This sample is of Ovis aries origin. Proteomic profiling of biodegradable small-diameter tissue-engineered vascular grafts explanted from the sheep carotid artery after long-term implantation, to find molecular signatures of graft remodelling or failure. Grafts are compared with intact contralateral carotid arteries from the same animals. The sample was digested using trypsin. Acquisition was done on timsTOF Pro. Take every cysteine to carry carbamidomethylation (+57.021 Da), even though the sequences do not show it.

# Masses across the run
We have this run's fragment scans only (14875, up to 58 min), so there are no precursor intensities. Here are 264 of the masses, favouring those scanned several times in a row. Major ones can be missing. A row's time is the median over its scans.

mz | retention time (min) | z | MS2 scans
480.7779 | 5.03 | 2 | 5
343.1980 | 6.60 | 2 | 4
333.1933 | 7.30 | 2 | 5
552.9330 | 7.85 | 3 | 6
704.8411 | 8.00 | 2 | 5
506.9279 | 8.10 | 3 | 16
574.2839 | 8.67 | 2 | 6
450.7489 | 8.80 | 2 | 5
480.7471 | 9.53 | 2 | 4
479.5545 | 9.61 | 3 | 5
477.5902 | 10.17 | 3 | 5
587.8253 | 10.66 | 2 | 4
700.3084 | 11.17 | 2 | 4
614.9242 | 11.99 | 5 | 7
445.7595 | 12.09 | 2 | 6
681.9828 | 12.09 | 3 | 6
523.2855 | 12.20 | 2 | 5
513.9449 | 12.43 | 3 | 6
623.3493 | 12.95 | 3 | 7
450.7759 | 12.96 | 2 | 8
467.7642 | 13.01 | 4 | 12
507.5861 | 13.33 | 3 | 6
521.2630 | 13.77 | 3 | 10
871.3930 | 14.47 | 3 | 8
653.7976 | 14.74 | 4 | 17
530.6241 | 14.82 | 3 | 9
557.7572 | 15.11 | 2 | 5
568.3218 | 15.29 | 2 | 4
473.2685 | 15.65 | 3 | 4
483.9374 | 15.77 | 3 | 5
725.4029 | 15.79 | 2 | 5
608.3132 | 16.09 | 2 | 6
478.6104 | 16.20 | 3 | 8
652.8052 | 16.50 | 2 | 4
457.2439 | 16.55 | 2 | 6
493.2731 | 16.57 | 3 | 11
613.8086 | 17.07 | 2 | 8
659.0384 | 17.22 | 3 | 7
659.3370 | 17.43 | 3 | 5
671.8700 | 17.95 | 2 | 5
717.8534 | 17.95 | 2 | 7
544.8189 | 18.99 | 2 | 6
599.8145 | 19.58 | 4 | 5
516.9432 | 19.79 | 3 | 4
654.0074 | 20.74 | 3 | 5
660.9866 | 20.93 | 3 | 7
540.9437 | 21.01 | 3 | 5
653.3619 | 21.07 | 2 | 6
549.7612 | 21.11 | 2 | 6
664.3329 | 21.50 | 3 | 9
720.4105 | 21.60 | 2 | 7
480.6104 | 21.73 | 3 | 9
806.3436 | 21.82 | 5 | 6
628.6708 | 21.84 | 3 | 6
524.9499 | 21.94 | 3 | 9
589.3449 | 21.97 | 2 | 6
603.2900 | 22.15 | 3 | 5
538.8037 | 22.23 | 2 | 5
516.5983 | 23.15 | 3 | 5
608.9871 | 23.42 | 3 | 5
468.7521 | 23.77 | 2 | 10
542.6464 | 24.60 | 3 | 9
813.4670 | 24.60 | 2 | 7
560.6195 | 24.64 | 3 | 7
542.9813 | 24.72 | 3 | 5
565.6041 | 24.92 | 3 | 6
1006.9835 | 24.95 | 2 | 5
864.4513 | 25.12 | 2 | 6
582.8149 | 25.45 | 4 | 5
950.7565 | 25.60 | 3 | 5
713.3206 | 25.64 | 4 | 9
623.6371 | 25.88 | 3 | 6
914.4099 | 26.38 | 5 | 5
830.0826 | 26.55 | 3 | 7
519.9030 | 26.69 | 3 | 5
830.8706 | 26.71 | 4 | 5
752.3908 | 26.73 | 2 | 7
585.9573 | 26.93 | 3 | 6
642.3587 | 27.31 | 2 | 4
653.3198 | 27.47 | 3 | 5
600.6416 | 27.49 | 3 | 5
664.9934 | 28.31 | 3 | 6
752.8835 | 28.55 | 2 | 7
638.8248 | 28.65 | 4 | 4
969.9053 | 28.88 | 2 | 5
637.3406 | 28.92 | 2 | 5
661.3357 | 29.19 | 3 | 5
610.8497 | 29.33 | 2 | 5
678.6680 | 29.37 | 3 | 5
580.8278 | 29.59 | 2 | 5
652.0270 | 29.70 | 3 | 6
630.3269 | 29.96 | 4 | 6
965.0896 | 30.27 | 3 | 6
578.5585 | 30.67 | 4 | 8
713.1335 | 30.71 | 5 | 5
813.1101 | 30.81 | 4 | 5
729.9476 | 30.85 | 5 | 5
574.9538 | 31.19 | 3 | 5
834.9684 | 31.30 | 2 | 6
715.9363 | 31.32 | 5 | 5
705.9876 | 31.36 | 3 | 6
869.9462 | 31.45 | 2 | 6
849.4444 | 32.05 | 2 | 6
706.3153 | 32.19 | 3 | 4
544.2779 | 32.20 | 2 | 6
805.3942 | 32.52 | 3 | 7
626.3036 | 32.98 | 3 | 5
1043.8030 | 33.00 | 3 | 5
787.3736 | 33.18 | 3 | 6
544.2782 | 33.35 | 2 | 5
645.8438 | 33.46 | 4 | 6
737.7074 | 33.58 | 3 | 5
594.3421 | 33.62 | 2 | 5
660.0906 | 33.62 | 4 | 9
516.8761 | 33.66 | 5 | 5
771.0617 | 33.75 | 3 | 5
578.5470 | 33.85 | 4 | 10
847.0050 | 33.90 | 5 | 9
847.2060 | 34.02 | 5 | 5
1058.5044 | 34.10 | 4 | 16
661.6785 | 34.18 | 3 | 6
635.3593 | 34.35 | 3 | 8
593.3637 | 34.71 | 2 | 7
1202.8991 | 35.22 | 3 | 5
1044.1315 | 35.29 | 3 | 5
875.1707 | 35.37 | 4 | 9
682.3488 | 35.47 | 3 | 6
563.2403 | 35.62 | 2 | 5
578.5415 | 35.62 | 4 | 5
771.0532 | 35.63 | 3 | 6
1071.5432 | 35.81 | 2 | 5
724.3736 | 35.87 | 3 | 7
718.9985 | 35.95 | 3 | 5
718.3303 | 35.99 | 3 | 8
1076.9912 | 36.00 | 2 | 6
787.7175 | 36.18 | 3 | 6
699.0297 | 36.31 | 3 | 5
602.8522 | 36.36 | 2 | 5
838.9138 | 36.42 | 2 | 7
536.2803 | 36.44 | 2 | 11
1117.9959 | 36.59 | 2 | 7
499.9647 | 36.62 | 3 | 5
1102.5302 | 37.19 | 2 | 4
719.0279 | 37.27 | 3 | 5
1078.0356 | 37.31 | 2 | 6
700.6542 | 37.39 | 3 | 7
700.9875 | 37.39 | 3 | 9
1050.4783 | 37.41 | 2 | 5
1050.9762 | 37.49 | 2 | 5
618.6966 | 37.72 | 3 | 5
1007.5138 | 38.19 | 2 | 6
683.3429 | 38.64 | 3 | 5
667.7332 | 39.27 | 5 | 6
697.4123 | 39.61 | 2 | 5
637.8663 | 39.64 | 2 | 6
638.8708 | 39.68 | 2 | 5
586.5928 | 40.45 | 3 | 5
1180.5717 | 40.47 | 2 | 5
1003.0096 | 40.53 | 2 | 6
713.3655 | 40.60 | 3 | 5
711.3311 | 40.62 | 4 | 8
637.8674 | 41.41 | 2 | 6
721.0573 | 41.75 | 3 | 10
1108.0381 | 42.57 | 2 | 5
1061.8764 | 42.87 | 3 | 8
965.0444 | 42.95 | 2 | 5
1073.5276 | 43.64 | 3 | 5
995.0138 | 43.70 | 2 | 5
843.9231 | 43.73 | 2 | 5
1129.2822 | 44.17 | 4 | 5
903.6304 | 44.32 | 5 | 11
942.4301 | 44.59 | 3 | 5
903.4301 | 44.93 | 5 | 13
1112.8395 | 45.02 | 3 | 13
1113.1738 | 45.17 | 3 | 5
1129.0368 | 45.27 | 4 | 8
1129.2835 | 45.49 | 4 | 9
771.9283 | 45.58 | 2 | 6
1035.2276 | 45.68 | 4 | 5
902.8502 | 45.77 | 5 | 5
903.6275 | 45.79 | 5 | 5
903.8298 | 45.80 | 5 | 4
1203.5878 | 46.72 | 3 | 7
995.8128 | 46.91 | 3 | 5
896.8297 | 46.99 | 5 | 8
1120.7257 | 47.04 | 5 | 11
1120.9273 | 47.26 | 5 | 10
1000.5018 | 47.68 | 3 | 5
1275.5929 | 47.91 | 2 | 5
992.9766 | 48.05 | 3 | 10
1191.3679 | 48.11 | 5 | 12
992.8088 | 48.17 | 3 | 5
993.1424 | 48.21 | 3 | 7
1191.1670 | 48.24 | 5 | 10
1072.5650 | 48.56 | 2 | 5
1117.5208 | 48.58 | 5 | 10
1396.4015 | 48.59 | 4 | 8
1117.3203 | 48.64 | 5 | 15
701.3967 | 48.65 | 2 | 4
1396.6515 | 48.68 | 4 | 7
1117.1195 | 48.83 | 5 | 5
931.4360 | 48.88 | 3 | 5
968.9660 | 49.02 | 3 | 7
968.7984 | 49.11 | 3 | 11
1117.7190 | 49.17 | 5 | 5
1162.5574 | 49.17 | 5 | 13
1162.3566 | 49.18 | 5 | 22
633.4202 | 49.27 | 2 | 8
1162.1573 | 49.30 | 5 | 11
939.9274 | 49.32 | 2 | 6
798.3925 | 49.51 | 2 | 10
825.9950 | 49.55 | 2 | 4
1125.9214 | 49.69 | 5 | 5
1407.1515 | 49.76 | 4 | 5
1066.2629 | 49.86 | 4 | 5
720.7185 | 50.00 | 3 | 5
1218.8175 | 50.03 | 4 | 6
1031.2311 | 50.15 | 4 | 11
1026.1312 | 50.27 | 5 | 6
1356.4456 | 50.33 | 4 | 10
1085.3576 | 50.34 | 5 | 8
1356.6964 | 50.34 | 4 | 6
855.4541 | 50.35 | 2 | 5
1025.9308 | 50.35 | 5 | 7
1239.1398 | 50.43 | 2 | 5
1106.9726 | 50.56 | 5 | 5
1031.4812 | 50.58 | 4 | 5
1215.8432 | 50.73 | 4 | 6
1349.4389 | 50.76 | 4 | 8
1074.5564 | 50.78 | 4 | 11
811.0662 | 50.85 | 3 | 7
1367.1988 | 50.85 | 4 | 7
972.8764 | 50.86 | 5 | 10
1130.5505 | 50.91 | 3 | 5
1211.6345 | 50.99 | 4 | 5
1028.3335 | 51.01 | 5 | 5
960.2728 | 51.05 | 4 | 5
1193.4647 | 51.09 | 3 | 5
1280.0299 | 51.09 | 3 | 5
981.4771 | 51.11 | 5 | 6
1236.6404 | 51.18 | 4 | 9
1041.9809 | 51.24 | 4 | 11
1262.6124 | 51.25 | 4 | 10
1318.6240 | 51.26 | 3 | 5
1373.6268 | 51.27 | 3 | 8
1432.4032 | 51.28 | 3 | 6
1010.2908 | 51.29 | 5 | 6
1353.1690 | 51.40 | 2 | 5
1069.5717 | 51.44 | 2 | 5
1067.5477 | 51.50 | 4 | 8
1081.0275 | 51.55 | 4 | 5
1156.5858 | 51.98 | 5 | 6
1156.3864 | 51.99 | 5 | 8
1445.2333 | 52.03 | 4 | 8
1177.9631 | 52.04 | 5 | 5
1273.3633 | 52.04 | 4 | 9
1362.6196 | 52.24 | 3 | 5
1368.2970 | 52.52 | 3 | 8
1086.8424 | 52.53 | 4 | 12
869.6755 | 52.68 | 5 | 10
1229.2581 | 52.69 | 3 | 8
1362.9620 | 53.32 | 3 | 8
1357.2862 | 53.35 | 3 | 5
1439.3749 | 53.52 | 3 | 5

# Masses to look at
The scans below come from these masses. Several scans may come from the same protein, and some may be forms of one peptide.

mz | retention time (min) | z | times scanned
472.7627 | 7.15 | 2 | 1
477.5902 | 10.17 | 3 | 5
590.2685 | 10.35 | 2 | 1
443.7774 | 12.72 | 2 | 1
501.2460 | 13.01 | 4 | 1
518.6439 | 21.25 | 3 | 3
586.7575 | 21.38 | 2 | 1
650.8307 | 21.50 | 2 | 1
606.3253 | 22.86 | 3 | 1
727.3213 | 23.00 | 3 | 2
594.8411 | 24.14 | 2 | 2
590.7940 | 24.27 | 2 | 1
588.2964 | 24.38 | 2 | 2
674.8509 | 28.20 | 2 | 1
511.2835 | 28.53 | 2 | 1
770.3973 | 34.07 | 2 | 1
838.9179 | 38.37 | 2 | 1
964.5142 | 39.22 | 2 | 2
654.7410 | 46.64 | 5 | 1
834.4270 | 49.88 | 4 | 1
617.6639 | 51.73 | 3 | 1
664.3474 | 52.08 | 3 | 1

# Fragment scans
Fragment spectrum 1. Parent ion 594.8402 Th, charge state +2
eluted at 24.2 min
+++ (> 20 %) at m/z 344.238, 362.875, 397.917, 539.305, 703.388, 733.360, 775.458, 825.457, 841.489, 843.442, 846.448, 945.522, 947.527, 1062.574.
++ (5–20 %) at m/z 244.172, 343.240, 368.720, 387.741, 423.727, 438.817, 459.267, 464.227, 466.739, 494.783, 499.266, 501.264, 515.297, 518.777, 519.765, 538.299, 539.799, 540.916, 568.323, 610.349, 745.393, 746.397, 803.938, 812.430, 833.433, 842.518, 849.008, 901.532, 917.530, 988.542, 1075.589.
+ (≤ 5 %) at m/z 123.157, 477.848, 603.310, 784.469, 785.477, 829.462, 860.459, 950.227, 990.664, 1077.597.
Peak assignments:
b8^2	423.727
y9^2	494.783
y10^2	538.299
y7	784.469
y7+i	785.477
y8	841.489
b8	846.448
b9	945.522
y10	1075.589
First choice: LSFGGRLDVPK
Probability: 99%
From: Actin-related protein 2/3 complex subunit (JEQ12_012711, A0A6P3YP95)

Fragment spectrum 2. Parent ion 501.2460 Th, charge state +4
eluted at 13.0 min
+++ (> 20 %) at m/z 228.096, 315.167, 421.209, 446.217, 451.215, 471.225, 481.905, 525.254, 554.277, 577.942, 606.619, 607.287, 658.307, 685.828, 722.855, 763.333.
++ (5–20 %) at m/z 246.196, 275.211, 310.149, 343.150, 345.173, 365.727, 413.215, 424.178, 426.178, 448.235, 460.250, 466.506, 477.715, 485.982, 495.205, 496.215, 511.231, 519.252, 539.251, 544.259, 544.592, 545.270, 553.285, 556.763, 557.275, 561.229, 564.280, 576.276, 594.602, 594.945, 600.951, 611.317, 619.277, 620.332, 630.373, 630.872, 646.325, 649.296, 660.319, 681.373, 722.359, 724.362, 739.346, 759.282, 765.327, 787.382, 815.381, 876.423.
Peak assignments:
int. GEK	315.167
y7^2	446.217
y12^3	481.905
y16^3	606.619
b12-H2O^2	611.317
y4	619.277
b12^2	620.332
y11-H2O^2	649.296
y11^2	658.307
y12^2	722.359
y6	763.333
y14^2	815.381
First choice: ALSTGEKGFGYKGSCFHR
Probability: 90%
From: Peptidylprolyl isomerase A (PPIA, A0AC11ASR1)

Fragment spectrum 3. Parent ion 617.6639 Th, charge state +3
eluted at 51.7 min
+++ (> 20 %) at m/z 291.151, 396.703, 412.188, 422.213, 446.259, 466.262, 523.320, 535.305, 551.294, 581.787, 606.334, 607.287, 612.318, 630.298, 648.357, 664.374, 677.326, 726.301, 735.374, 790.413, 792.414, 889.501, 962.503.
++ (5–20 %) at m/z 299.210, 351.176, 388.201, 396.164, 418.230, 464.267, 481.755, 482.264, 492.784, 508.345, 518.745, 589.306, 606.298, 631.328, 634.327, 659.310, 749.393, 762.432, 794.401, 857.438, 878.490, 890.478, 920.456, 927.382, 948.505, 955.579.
Peak assignments:
b3	351.176
b8^2	396.703
b4	422.213
y4	446.259
b10^2	481.755
b5	535.305
y5	606.298
b6	606.334
y6-H2O	659.310
y6	677.326
b7	735.374
y7	790.413
b10	962.503
First choice: [Carbamyl]-VAHALAEGLGVIACIGEK
Probability: 90%
From: Triosephosphate isomerase (TPI1, A0A6M6R7Y5)

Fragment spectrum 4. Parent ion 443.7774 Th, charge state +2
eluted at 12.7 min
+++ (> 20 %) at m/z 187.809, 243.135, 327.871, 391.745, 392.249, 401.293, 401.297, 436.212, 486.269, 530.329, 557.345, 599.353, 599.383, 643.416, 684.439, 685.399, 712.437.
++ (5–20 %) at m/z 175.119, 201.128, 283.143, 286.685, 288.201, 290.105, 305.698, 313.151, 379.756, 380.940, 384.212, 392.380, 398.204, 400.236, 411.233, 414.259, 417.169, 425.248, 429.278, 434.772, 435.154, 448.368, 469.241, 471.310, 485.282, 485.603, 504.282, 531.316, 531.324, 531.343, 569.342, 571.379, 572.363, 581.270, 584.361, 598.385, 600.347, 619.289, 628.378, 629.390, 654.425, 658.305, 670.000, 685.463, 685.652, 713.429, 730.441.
Peak assignments:
y1	175.119
y2	288.201
y3	401.293
precursor-H2O^2	434.772
b4-NH3	469.241
b4	486.269
y4	530.329
b5	599.353
a6	684.439
b6	712.437
y6-NH3	713.429
y6	730.441
First choice: RLSELLR
Probability: 50%
Other candidates: SRIEILR (10%); other (40%)
The evidence is split between these peptides.
From: Uncharacterized protein (JEQ12_010399, A0A836CS67), if the peptide is right

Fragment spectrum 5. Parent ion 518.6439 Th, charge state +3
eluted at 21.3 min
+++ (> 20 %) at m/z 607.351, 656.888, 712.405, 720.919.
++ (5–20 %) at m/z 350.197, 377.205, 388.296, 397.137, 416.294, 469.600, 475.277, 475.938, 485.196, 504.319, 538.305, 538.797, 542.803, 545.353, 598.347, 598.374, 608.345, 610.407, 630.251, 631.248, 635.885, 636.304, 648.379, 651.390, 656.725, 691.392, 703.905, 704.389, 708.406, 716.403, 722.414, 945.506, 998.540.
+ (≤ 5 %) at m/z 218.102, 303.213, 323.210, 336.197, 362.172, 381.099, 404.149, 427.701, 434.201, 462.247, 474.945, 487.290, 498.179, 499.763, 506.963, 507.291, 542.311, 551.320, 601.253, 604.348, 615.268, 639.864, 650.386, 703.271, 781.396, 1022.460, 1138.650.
Peak assignments:
y2	303.213
b3-H2O	323.210
y6-NH3^2	350.197
y3	416.294
y10-H2O^2	598.347
y10^2	607.351
b5	610.407
y11-NH3^2	648.379
y11^2	656.888
y12-NH3^2	712.405
y6	716.403
y12^2	720.919
First choice: LQVLRLDGNEIKR
Probability: 99%
From: Fibromodulin (JEQ12_003476, A0A836A4M6)

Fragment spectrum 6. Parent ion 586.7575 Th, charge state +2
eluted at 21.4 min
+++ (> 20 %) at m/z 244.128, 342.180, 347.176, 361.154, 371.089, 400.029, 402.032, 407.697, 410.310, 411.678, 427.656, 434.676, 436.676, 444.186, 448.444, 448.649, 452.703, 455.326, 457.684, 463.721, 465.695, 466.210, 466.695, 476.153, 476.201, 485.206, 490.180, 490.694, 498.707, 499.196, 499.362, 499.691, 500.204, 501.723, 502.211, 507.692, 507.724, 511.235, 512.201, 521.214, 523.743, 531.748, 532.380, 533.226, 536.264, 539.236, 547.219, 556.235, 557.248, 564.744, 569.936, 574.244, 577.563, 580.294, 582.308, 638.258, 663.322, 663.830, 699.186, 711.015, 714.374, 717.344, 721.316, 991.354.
Peak assignments: none
First choice: no confident match

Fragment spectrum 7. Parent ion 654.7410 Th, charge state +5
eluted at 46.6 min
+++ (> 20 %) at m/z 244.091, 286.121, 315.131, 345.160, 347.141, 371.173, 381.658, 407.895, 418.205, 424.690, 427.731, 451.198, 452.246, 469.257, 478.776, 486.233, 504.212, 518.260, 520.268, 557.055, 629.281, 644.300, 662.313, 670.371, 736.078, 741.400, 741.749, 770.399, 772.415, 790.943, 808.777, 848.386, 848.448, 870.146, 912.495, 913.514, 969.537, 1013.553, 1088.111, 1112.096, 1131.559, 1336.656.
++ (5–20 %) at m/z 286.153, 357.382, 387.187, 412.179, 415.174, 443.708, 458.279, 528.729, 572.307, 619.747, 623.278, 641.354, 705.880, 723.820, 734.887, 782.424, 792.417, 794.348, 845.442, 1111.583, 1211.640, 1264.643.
Peak assignments:
int. AN[Deamidated]G	244.091
int. PGM	286.121
int. AN[Deamidated]GA	315.131
int. GEIS	387.187
y7^2	427.731
b7-H2O	644.300
b7	662.313
y11^2	670.371
y12^2	705.880
y20^3	741.400
y21^3	770.399
y14-NH3^2	782.424
y14^2	790.943
b9	848.386
y15^2	848.448
y16^2	912.495
y20^2	1111.583
y22^2	1211.640
First choice: VAN[Deamidated]GAFTGEISPGMIKDLGATWVVLGHSERR
Probability: 80%
Other candidates: other (20%)
From: Triosephosphate isomerase (TPI1, A0A6M6R7Y5), if the peptide is right

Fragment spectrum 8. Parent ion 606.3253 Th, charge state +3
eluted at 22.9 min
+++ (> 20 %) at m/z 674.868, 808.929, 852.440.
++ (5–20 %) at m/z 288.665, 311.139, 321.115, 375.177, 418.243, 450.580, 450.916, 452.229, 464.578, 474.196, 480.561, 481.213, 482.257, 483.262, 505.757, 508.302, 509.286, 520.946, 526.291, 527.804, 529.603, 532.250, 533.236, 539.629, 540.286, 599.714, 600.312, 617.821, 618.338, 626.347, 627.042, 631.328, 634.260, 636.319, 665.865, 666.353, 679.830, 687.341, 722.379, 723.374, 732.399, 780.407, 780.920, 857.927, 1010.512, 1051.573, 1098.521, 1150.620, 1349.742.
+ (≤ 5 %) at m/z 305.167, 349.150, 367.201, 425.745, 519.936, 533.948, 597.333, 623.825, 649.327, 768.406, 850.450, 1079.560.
Peak assignments:
y7^2	425.745
precursor-H2O^3	600.312
y11-NH3^2	617.821
y11^2	626.347
b7-H2O	649.327
y12-H2O^2	665.865
y12-NH3^2	666.353
y12^2	674.868
y6	722.379
y13-NH3^2	723.374
y14^2	780.407
y15^2	808.929
y16^2	852.440
y9	1051.573
y10	1150.620
First choice: LSGPNPTVSNKDVSVFR
Probability: 99%
From: Thy-1 cell surface antigen (THY1, A0AC11BV37)

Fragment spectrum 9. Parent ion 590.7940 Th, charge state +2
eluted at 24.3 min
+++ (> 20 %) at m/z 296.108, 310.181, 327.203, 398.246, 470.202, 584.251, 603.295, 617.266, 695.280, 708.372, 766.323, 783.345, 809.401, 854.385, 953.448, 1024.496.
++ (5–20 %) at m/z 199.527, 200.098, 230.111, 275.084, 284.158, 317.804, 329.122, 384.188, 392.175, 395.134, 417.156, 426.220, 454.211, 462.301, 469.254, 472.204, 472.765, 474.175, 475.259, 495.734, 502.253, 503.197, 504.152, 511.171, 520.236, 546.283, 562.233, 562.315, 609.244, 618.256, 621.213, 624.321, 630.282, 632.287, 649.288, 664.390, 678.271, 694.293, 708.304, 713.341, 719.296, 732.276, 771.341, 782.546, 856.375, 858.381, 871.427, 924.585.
Peak assignments:
y2	310.181
b3	327.203
y6^2	392.175
b4	398.246
y3	470.202
int. AQNC	474.175
y4	584.251
y5-NH3	695.280
y6-NH3	766.323
y6	783.345
y7	854.385
y8	953.448
y9	1024.496
First choice: [Carbamyl]-IAVAAQNCYK
Probability: 90%
From: Triosephosphate isomerase (TPI1, A0A6M6R7Y5)

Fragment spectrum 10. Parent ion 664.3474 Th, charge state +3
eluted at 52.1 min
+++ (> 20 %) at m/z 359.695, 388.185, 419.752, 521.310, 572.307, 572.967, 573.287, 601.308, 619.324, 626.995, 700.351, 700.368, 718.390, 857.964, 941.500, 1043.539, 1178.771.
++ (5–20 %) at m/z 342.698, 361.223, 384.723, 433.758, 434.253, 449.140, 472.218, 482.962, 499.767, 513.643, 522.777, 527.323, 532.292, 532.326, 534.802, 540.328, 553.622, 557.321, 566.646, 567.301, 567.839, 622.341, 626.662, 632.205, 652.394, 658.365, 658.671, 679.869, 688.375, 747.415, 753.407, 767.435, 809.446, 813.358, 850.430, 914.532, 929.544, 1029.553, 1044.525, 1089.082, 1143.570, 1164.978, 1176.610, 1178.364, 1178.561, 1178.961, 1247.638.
Peak assignments:
y6^2	359.695
y4	532.292
y5-H2O	601.308
y5	619.324
precursor-NH3^3	658.671
y12-NH3^2	679.869
y12^2	688.375
y6-H2O	700.368
y6	718.390
y14^2	809.446
y15^2	857.964
b9	1043.539
y10	1176.610
y11	1247.638
First choice: [Acetyl]-AYPLEKALDVMVSTFHK
Probability: 99%
From: Protein S100 (JEQ12_000901, A0A6P3DZN7)

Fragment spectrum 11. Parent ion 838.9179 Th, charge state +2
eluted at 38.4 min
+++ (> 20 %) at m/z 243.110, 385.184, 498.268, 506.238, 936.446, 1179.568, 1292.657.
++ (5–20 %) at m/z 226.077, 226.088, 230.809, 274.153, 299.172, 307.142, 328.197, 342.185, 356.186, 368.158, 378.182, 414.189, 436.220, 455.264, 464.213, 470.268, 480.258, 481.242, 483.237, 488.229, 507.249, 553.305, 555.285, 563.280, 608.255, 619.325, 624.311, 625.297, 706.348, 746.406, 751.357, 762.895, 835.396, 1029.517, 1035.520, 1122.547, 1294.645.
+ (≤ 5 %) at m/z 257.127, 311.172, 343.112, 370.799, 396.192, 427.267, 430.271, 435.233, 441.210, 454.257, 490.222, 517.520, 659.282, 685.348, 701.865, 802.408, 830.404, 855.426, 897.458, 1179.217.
Peak assignments: none
First choice: none found

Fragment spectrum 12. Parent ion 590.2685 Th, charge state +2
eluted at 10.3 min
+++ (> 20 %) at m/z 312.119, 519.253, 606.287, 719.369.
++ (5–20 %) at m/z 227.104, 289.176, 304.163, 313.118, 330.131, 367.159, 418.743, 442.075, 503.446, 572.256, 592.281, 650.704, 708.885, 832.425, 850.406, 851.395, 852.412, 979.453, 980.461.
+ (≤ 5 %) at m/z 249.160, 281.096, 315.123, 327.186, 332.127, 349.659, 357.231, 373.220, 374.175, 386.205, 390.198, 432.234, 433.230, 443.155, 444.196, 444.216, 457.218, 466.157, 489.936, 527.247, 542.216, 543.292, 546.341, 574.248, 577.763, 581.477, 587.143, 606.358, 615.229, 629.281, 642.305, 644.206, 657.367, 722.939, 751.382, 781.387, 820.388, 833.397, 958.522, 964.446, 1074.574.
Peak assignments:
y2	304.163
b3-H2O	312.119
b3	330.131
int. AEM	332.127
int. EML	374.175
b4-H2O	443.155
y4	519.253
b5	574.248
y5	606.287
y6	719.369
y7-NH3	833.397
y7	850.406
y8	979.453
y8+i	980.461
First choice: EAEMLSSQER
Probability: 99%
From: A kinase-anchoring proteins AKAP-5 and AKAP-12 calmodulin (CaM)-binding domain-containing protein (JEQ12_018936, A0A836AAT2)

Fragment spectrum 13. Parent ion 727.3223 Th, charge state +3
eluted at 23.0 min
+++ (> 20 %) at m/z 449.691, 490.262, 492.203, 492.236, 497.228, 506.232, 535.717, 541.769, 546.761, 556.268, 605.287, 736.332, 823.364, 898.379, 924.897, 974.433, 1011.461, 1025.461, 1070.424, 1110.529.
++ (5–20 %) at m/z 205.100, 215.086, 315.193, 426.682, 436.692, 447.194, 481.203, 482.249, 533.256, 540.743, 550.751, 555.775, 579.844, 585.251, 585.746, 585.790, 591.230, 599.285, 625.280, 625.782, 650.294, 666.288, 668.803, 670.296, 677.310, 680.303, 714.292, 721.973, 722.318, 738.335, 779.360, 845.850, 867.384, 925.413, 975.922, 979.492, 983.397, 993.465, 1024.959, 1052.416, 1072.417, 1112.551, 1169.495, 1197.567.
Peak assignments:
a2	205.100
b2-H2O	215.086
b4	447.194
b8^2	449.691
int. VDEH	481.203
y4	490.262
y8^2	492.203
b9-H2O^2	497.228
b9^2	506.232
y9^2	535.717
b10-H2O^2	546.761
y10^2	585.251
b11^2	599.285
y5	605.287
b12-H2O^2	670.296
y6	736.332
y7	823.364
b15^2	845.850
y15^2	867.384
b8	898.379
y16^2	924.897
y17^2	974.433
y8	983.397
b9	1011.461
y18^2	1024.959
y9-H2O	1052.416
y9	1070.424
b10	1110.529
y10	1169.495
b11	1197.567
First choice: MTVDEHGQLVSCSMDDTVR
Probability: 99%
From: WD repeat domain 1 (WDR1, A0AC11ASA1)

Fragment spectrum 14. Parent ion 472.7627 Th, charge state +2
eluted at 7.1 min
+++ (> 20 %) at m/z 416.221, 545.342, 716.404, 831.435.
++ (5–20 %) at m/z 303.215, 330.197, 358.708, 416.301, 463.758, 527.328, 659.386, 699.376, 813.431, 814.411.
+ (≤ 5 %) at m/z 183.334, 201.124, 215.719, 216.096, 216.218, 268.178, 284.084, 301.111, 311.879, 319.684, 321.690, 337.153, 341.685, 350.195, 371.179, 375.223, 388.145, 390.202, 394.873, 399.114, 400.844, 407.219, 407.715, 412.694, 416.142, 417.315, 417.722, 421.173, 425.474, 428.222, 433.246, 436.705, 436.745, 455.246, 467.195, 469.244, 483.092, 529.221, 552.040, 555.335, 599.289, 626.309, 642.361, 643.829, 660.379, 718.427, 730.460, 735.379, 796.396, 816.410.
Against scan 5, this peptide measures about 609.40 Da lighter. Recurring here: that scan's y2, y3 and y6. Moved by the same mass, divided by the ion's charge: that scan's y12^2 to 416.221 (y7^2 here).
Peak assignments:
a2	201.124
y2	303.215
y5^2	330.197
y6-NH3^2	350.195
y6^2	358.708
y7-H2O^2	407.219
int. DGNE	416.142
y7^2	416.221
y3	416.301
precursor-H2O^2	463.758
y4-H2O	527.328
y4	545.342
y5-NH3	642.361
y5	659.386
y6-NH3	699.376
y6	716.404
y7-H2O	813.431
y7-NH3	814.411
y7	831.435
First choice: LDGNEIKR
Probability: 99%
From: Fibromodulin (JEQ12_003476, A0A836A4M6)

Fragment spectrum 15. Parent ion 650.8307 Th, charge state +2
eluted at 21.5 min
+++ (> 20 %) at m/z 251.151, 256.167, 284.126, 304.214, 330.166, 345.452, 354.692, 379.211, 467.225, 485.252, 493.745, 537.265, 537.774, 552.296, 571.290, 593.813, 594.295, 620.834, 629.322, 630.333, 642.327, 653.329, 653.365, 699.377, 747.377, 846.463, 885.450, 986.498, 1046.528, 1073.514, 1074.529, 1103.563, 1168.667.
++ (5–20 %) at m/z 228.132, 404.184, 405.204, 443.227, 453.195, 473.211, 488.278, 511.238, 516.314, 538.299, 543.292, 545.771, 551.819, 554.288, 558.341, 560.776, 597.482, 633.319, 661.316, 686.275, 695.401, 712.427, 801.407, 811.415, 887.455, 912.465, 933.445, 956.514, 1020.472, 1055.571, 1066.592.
Peak assignments:
b2	228.132
y8^2	443.227
y9^2	493.745
y10^2	537.265
y5	571.290
y11^2	593.813
precursor-NH3^2	642.327
y6	699.377
y8	885.450
y9	986.498
y10	1073.514
First choice: [Carbamyl]-ALSTGEKGFGYK
Probability: 85%
Other candidates: other (15%)
From: Peptidylprolyl isomerase A (PPIA, A0AC11ASR1)

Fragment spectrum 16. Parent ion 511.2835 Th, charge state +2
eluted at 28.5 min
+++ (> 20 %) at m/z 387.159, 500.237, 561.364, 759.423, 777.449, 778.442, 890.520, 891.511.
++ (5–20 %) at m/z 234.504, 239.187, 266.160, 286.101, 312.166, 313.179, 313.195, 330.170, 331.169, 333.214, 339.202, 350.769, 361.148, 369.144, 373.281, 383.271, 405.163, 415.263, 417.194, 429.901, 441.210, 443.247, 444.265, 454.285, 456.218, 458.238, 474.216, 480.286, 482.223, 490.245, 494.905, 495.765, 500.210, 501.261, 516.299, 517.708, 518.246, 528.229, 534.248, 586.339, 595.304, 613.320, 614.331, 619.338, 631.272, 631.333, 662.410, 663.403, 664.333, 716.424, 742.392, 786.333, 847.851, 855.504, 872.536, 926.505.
Peak assignments:
int. LDT	330.170
y3	373.281
int. DTST	405.163
y5	561.364
b6-H2O	631.272
y6	662.410
y7-H2O	759.423
y7	777.449
y8	890.520
First choice: MLDTSTLLK
Probability: 99%
From: Uncharacterized protein (LOC101113728, A0AC11ESM5)

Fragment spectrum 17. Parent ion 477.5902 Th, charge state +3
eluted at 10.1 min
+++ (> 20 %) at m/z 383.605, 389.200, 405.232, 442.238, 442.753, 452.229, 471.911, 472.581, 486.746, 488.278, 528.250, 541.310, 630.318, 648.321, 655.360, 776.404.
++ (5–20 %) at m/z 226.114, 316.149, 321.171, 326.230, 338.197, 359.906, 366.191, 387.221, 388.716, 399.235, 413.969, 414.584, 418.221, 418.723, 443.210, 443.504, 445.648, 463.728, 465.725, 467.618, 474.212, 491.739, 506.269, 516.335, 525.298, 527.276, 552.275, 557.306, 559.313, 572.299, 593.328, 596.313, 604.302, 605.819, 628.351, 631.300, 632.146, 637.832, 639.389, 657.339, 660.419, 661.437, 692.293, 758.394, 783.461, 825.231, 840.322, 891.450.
Peak assignments:
y5-NH3^2	316.149
b4	442.238
b8-NH3^2	463.728
precursor-NH3^3	471.911
y8-NH3^2	486.746
y4	488.278
b9-NH3^2	528.250
b5	541.310
y11^2	637.832
y5	648.321
b6	655.360
y6-H2O	758.394
y6	776.404
b7	783.461
First choice: RGLDVNKCEIAR
Probability: 99%
From: Coronin 1C (CORO1C, A0AC11B4K7)

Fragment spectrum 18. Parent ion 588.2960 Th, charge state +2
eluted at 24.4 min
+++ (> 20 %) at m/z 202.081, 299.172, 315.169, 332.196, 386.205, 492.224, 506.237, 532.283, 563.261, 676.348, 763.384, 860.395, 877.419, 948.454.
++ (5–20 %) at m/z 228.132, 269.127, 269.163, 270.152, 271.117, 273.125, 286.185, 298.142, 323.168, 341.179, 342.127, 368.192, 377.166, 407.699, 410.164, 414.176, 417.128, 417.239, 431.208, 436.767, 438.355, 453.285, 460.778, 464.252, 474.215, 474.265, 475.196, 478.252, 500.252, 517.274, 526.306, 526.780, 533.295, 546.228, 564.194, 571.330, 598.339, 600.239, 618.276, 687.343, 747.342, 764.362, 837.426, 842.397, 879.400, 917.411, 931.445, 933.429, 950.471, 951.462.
Peak assignments:
b2	228.132
b3	299.172
y4-NH3	500.252
y4	517.274
y5-H2O	598.339
y6	763.384
y7-NH3	860.395
y7	877.419
y8-NH3	931.445
y8	948.454
First choice: QVANM[Oxidation]VDNLR
Probability: 90%
From: E3 ubiquitin-protein ligase TRIM21 (JEQ12_006298, A0A836A1R3)

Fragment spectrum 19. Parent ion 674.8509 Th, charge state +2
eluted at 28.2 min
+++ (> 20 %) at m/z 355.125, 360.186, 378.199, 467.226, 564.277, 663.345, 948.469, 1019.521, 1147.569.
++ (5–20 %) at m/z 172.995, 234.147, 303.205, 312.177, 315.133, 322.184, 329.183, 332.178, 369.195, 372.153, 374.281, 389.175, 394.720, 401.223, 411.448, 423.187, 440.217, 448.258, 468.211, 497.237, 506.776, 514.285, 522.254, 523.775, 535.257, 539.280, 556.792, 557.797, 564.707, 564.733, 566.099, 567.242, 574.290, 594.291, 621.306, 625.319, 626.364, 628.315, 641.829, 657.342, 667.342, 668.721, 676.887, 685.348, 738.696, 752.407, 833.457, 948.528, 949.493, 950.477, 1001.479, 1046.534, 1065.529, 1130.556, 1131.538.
Peak assignments: none
First choice: unknown
Seems to contain ions of: SIQADGLVWGSSK, charge 2, m/z 674.35; its peaks: y2 234.147, b3 329.183, y4 378.199, y5 564.277, y6 663.345, b7 685.348, y8 833.457, y10 1019.521, y11 1147.569

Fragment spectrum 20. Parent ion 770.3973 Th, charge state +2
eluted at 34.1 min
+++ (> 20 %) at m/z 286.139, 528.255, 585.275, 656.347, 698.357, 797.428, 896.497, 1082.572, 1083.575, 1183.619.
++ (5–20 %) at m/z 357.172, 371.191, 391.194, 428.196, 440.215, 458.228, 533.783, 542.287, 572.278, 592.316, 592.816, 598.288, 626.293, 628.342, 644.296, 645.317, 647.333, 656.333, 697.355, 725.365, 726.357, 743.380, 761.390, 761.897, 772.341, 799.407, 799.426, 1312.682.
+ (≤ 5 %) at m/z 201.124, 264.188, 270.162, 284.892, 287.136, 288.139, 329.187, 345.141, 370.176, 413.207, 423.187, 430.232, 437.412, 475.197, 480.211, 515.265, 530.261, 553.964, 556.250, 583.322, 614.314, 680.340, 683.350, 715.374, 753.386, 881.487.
Peak assignments:
a2	201.124
b3	286.139
y2-NH3	287.136
b4	357.172
y3	391.194
a5	430.232
b5-H2O	440.215
b5	458.228
y4	528.255
y5	585.275
y10^2	592.316
y10^2+i	592.816
b6-H2O	626.293
b6	644.296
y12-H2O^2	647.333
y12^2	656.347
y6-H2O	680.340
b13^2	683.350
y6	698.357
a7	715.374
b7-H2O	725.365
b7	743.380
precursor-H2O^2	761.390
precursor-NH3^2	761.897
y7	797.428
y8	896.497
y9	1082.572
y9+i	1083.575
y10	1183.619
First choice: DLGATWVVLGHSER
Probability: 99%
From: Triosephosphate isomerase (TPI1, A0A6M6R7Y5)

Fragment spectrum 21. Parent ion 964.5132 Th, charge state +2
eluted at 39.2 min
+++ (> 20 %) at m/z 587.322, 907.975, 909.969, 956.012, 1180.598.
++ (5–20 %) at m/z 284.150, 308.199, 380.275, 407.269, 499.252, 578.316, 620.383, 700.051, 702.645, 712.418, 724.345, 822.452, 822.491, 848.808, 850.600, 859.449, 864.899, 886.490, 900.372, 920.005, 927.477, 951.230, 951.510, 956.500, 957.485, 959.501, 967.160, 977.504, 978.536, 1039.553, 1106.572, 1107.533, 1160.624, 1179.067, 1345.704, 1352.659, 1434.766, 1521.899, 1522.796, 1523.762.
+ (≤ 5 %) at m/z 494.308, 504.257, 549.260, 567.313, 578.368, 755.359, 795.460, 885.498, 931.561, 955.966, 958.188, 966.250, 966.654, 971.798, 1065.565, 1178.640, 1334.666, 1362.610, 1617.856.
Peak assignments:
b3	308.199
b4	407.269
int. PVSTN	499.252
y5	587.322
y15^2	859.449
y16^2	907.975
b9	951.510
precursor-NH3^2	956.012
y8	977.504
b10	1065.565
y9	1106.572
b11-H2O	1160.624
b11	1178.640
First choice: IPPVSTNLENLYLQGNR
Probability: 99%
From: Fibromodulin (JEQ12_003476, A0A836A4M6)

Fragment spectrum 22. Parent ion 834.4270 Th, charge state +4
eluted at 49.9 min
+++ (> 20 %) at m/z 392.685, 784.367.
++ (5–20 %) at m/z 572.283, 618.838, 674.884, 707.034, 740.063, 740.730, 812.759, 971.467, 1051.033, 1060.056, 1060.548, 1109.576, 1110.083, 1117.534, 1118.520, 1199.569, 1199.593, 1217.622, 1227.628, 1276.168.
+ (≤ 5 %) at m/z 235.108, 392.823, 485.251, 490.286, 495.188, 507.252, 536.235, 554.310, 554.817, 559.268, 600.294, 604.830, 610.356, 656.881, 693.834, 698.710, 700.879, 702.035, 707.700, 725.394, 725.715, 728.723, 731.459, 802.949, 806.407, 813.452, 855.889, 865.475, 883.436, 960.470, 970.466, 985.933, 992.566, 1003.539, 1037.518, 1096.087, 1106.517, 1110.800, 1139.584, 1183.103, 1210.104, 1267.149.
Peak assignments:
int. FS	235.108
y6^2	392.685
y3	485.251
b11^2	554.310
y9^2	559.268
y4	572.283
y10-NH3^2	600.294
b6	610.356
b13^2	674.884
b19^3	707.034
b20^3	740.063
y6	784.367
y14^2	855.889
b9	865.475
y7	883.436
y8	970.466
b19-H2O^2	1051.033
b19^2	1060.056
b20^2	1109.576
b20^2+i	1110.083
y9	1117.534
b21^2	1183.103
y10-NH3	1199.569
b22-H2O^2	1217.622
b23-H2O^2	1267.149
b23^2	1276.168
First choice: KVPDGLPSALEQLYLEHNNVFSVPDSYFR
Probability: 90%
From: Fibromodulin (JEQ12_003476, A0A836A4M6)

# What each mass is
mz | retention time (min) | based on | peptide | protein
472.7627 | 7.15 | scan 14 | LDGNEIKR | Fibromodulin (A0A836A4M6)
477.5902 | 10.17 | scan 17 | RGLDVNKCEIAR | CORO1C
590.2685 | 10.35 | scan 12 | EAEMLSSQER | A kinase-anchoring proteins AKAP-5 and AKAP-12 calmodulin (CaM)-binding domain-containing protein (A0A836AAT2)
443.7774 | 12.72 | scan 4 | RLSELLR (only a guess) | Uncharacterized protein (A0A836CS67), if the peptide is right
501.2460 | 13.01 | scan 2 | ALSTGEKGFGYKGSCFHR | PPIA
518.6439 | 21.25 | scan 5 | LQVLRLDGNEIKR | Fibromodulin (A0A836A4M6)
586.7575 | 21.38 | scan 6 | unassigned | -
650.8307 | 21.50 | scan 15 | [Carbamyl]-ALSTGEKGFGYK | PPIA
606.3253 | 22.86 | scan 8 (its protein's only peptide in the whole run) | LSGPNPTVSNKDVSVFR | THY1 (rests on one peptide)
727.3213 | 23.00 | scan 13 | MTVDEHGQLVSCSMDDTVR | WDR1
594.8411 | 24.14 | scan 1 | LSFGGRLDVPK | Actin-related protein 2/3 complex subunit (A0A6P3YP95)
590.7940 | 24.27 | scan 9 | [Carbamyl]-IAVAAQNCYK | TPI1
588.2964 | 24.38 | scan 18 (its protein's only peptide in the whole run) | QVANM[Oxidation]VDNLR | E3 ubiquitin-protein ligase TRIM21 (A0A836A1R3) (rests on one peptide)
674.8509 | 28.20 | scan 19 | unassigned | -
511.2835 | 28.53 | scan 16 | MLDTSTLLK | Uncharacterized protein (A0AC11ESM5)
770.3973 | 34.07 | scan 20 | DLGATWVVLGHSER | TPI1
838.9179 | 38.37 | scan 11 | unassigned | -
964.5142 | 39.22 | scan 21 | IPPVSTNLENLYLQGNR | Fibromodulin (A0A836A4M6)
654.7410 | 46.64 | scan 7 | VAN[Deamidated]GAFTGEISPGMIKDLGATWVVLGHSERR (uncertain) | TPI1, if the peptide is right
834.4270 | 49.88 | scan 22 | KVPDGLPSALEQLYLEHNNVFSVPDSYFR | Fibromodulin (A0A836A4M6)
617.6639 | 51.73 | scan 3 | [Carbamyl]-VAHALAEGLGVIACIGEK | TPI1
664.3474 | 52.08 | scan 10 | [Acetyl]-AYPLEKALDVMVSTFHK | Protein S100 (A0A6P3DZN7)

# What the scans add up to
- Scans 2 and 15: 2 peptides of Peptidylprolyl isomerase A (PPIA, A0AC11ASR1). These scans cover residues 38-55 of its 164 residues.
- Scans 3, 9 and 20: 3 peptides of Triosephosphate isomerase (TPI1, A0A6M6R7Y5). These scans cover residues 97-106, 123-136 and 151-168 of its 286 residues. Scan 7 may belong here too.
- Scans 5, 14, 21 and 22: 4 peptides of Fibromodulin (JEQ12_003476, A0A836A4M6). These scans cover residues 306-334, 377-393 and 414-426 of its 445 residues.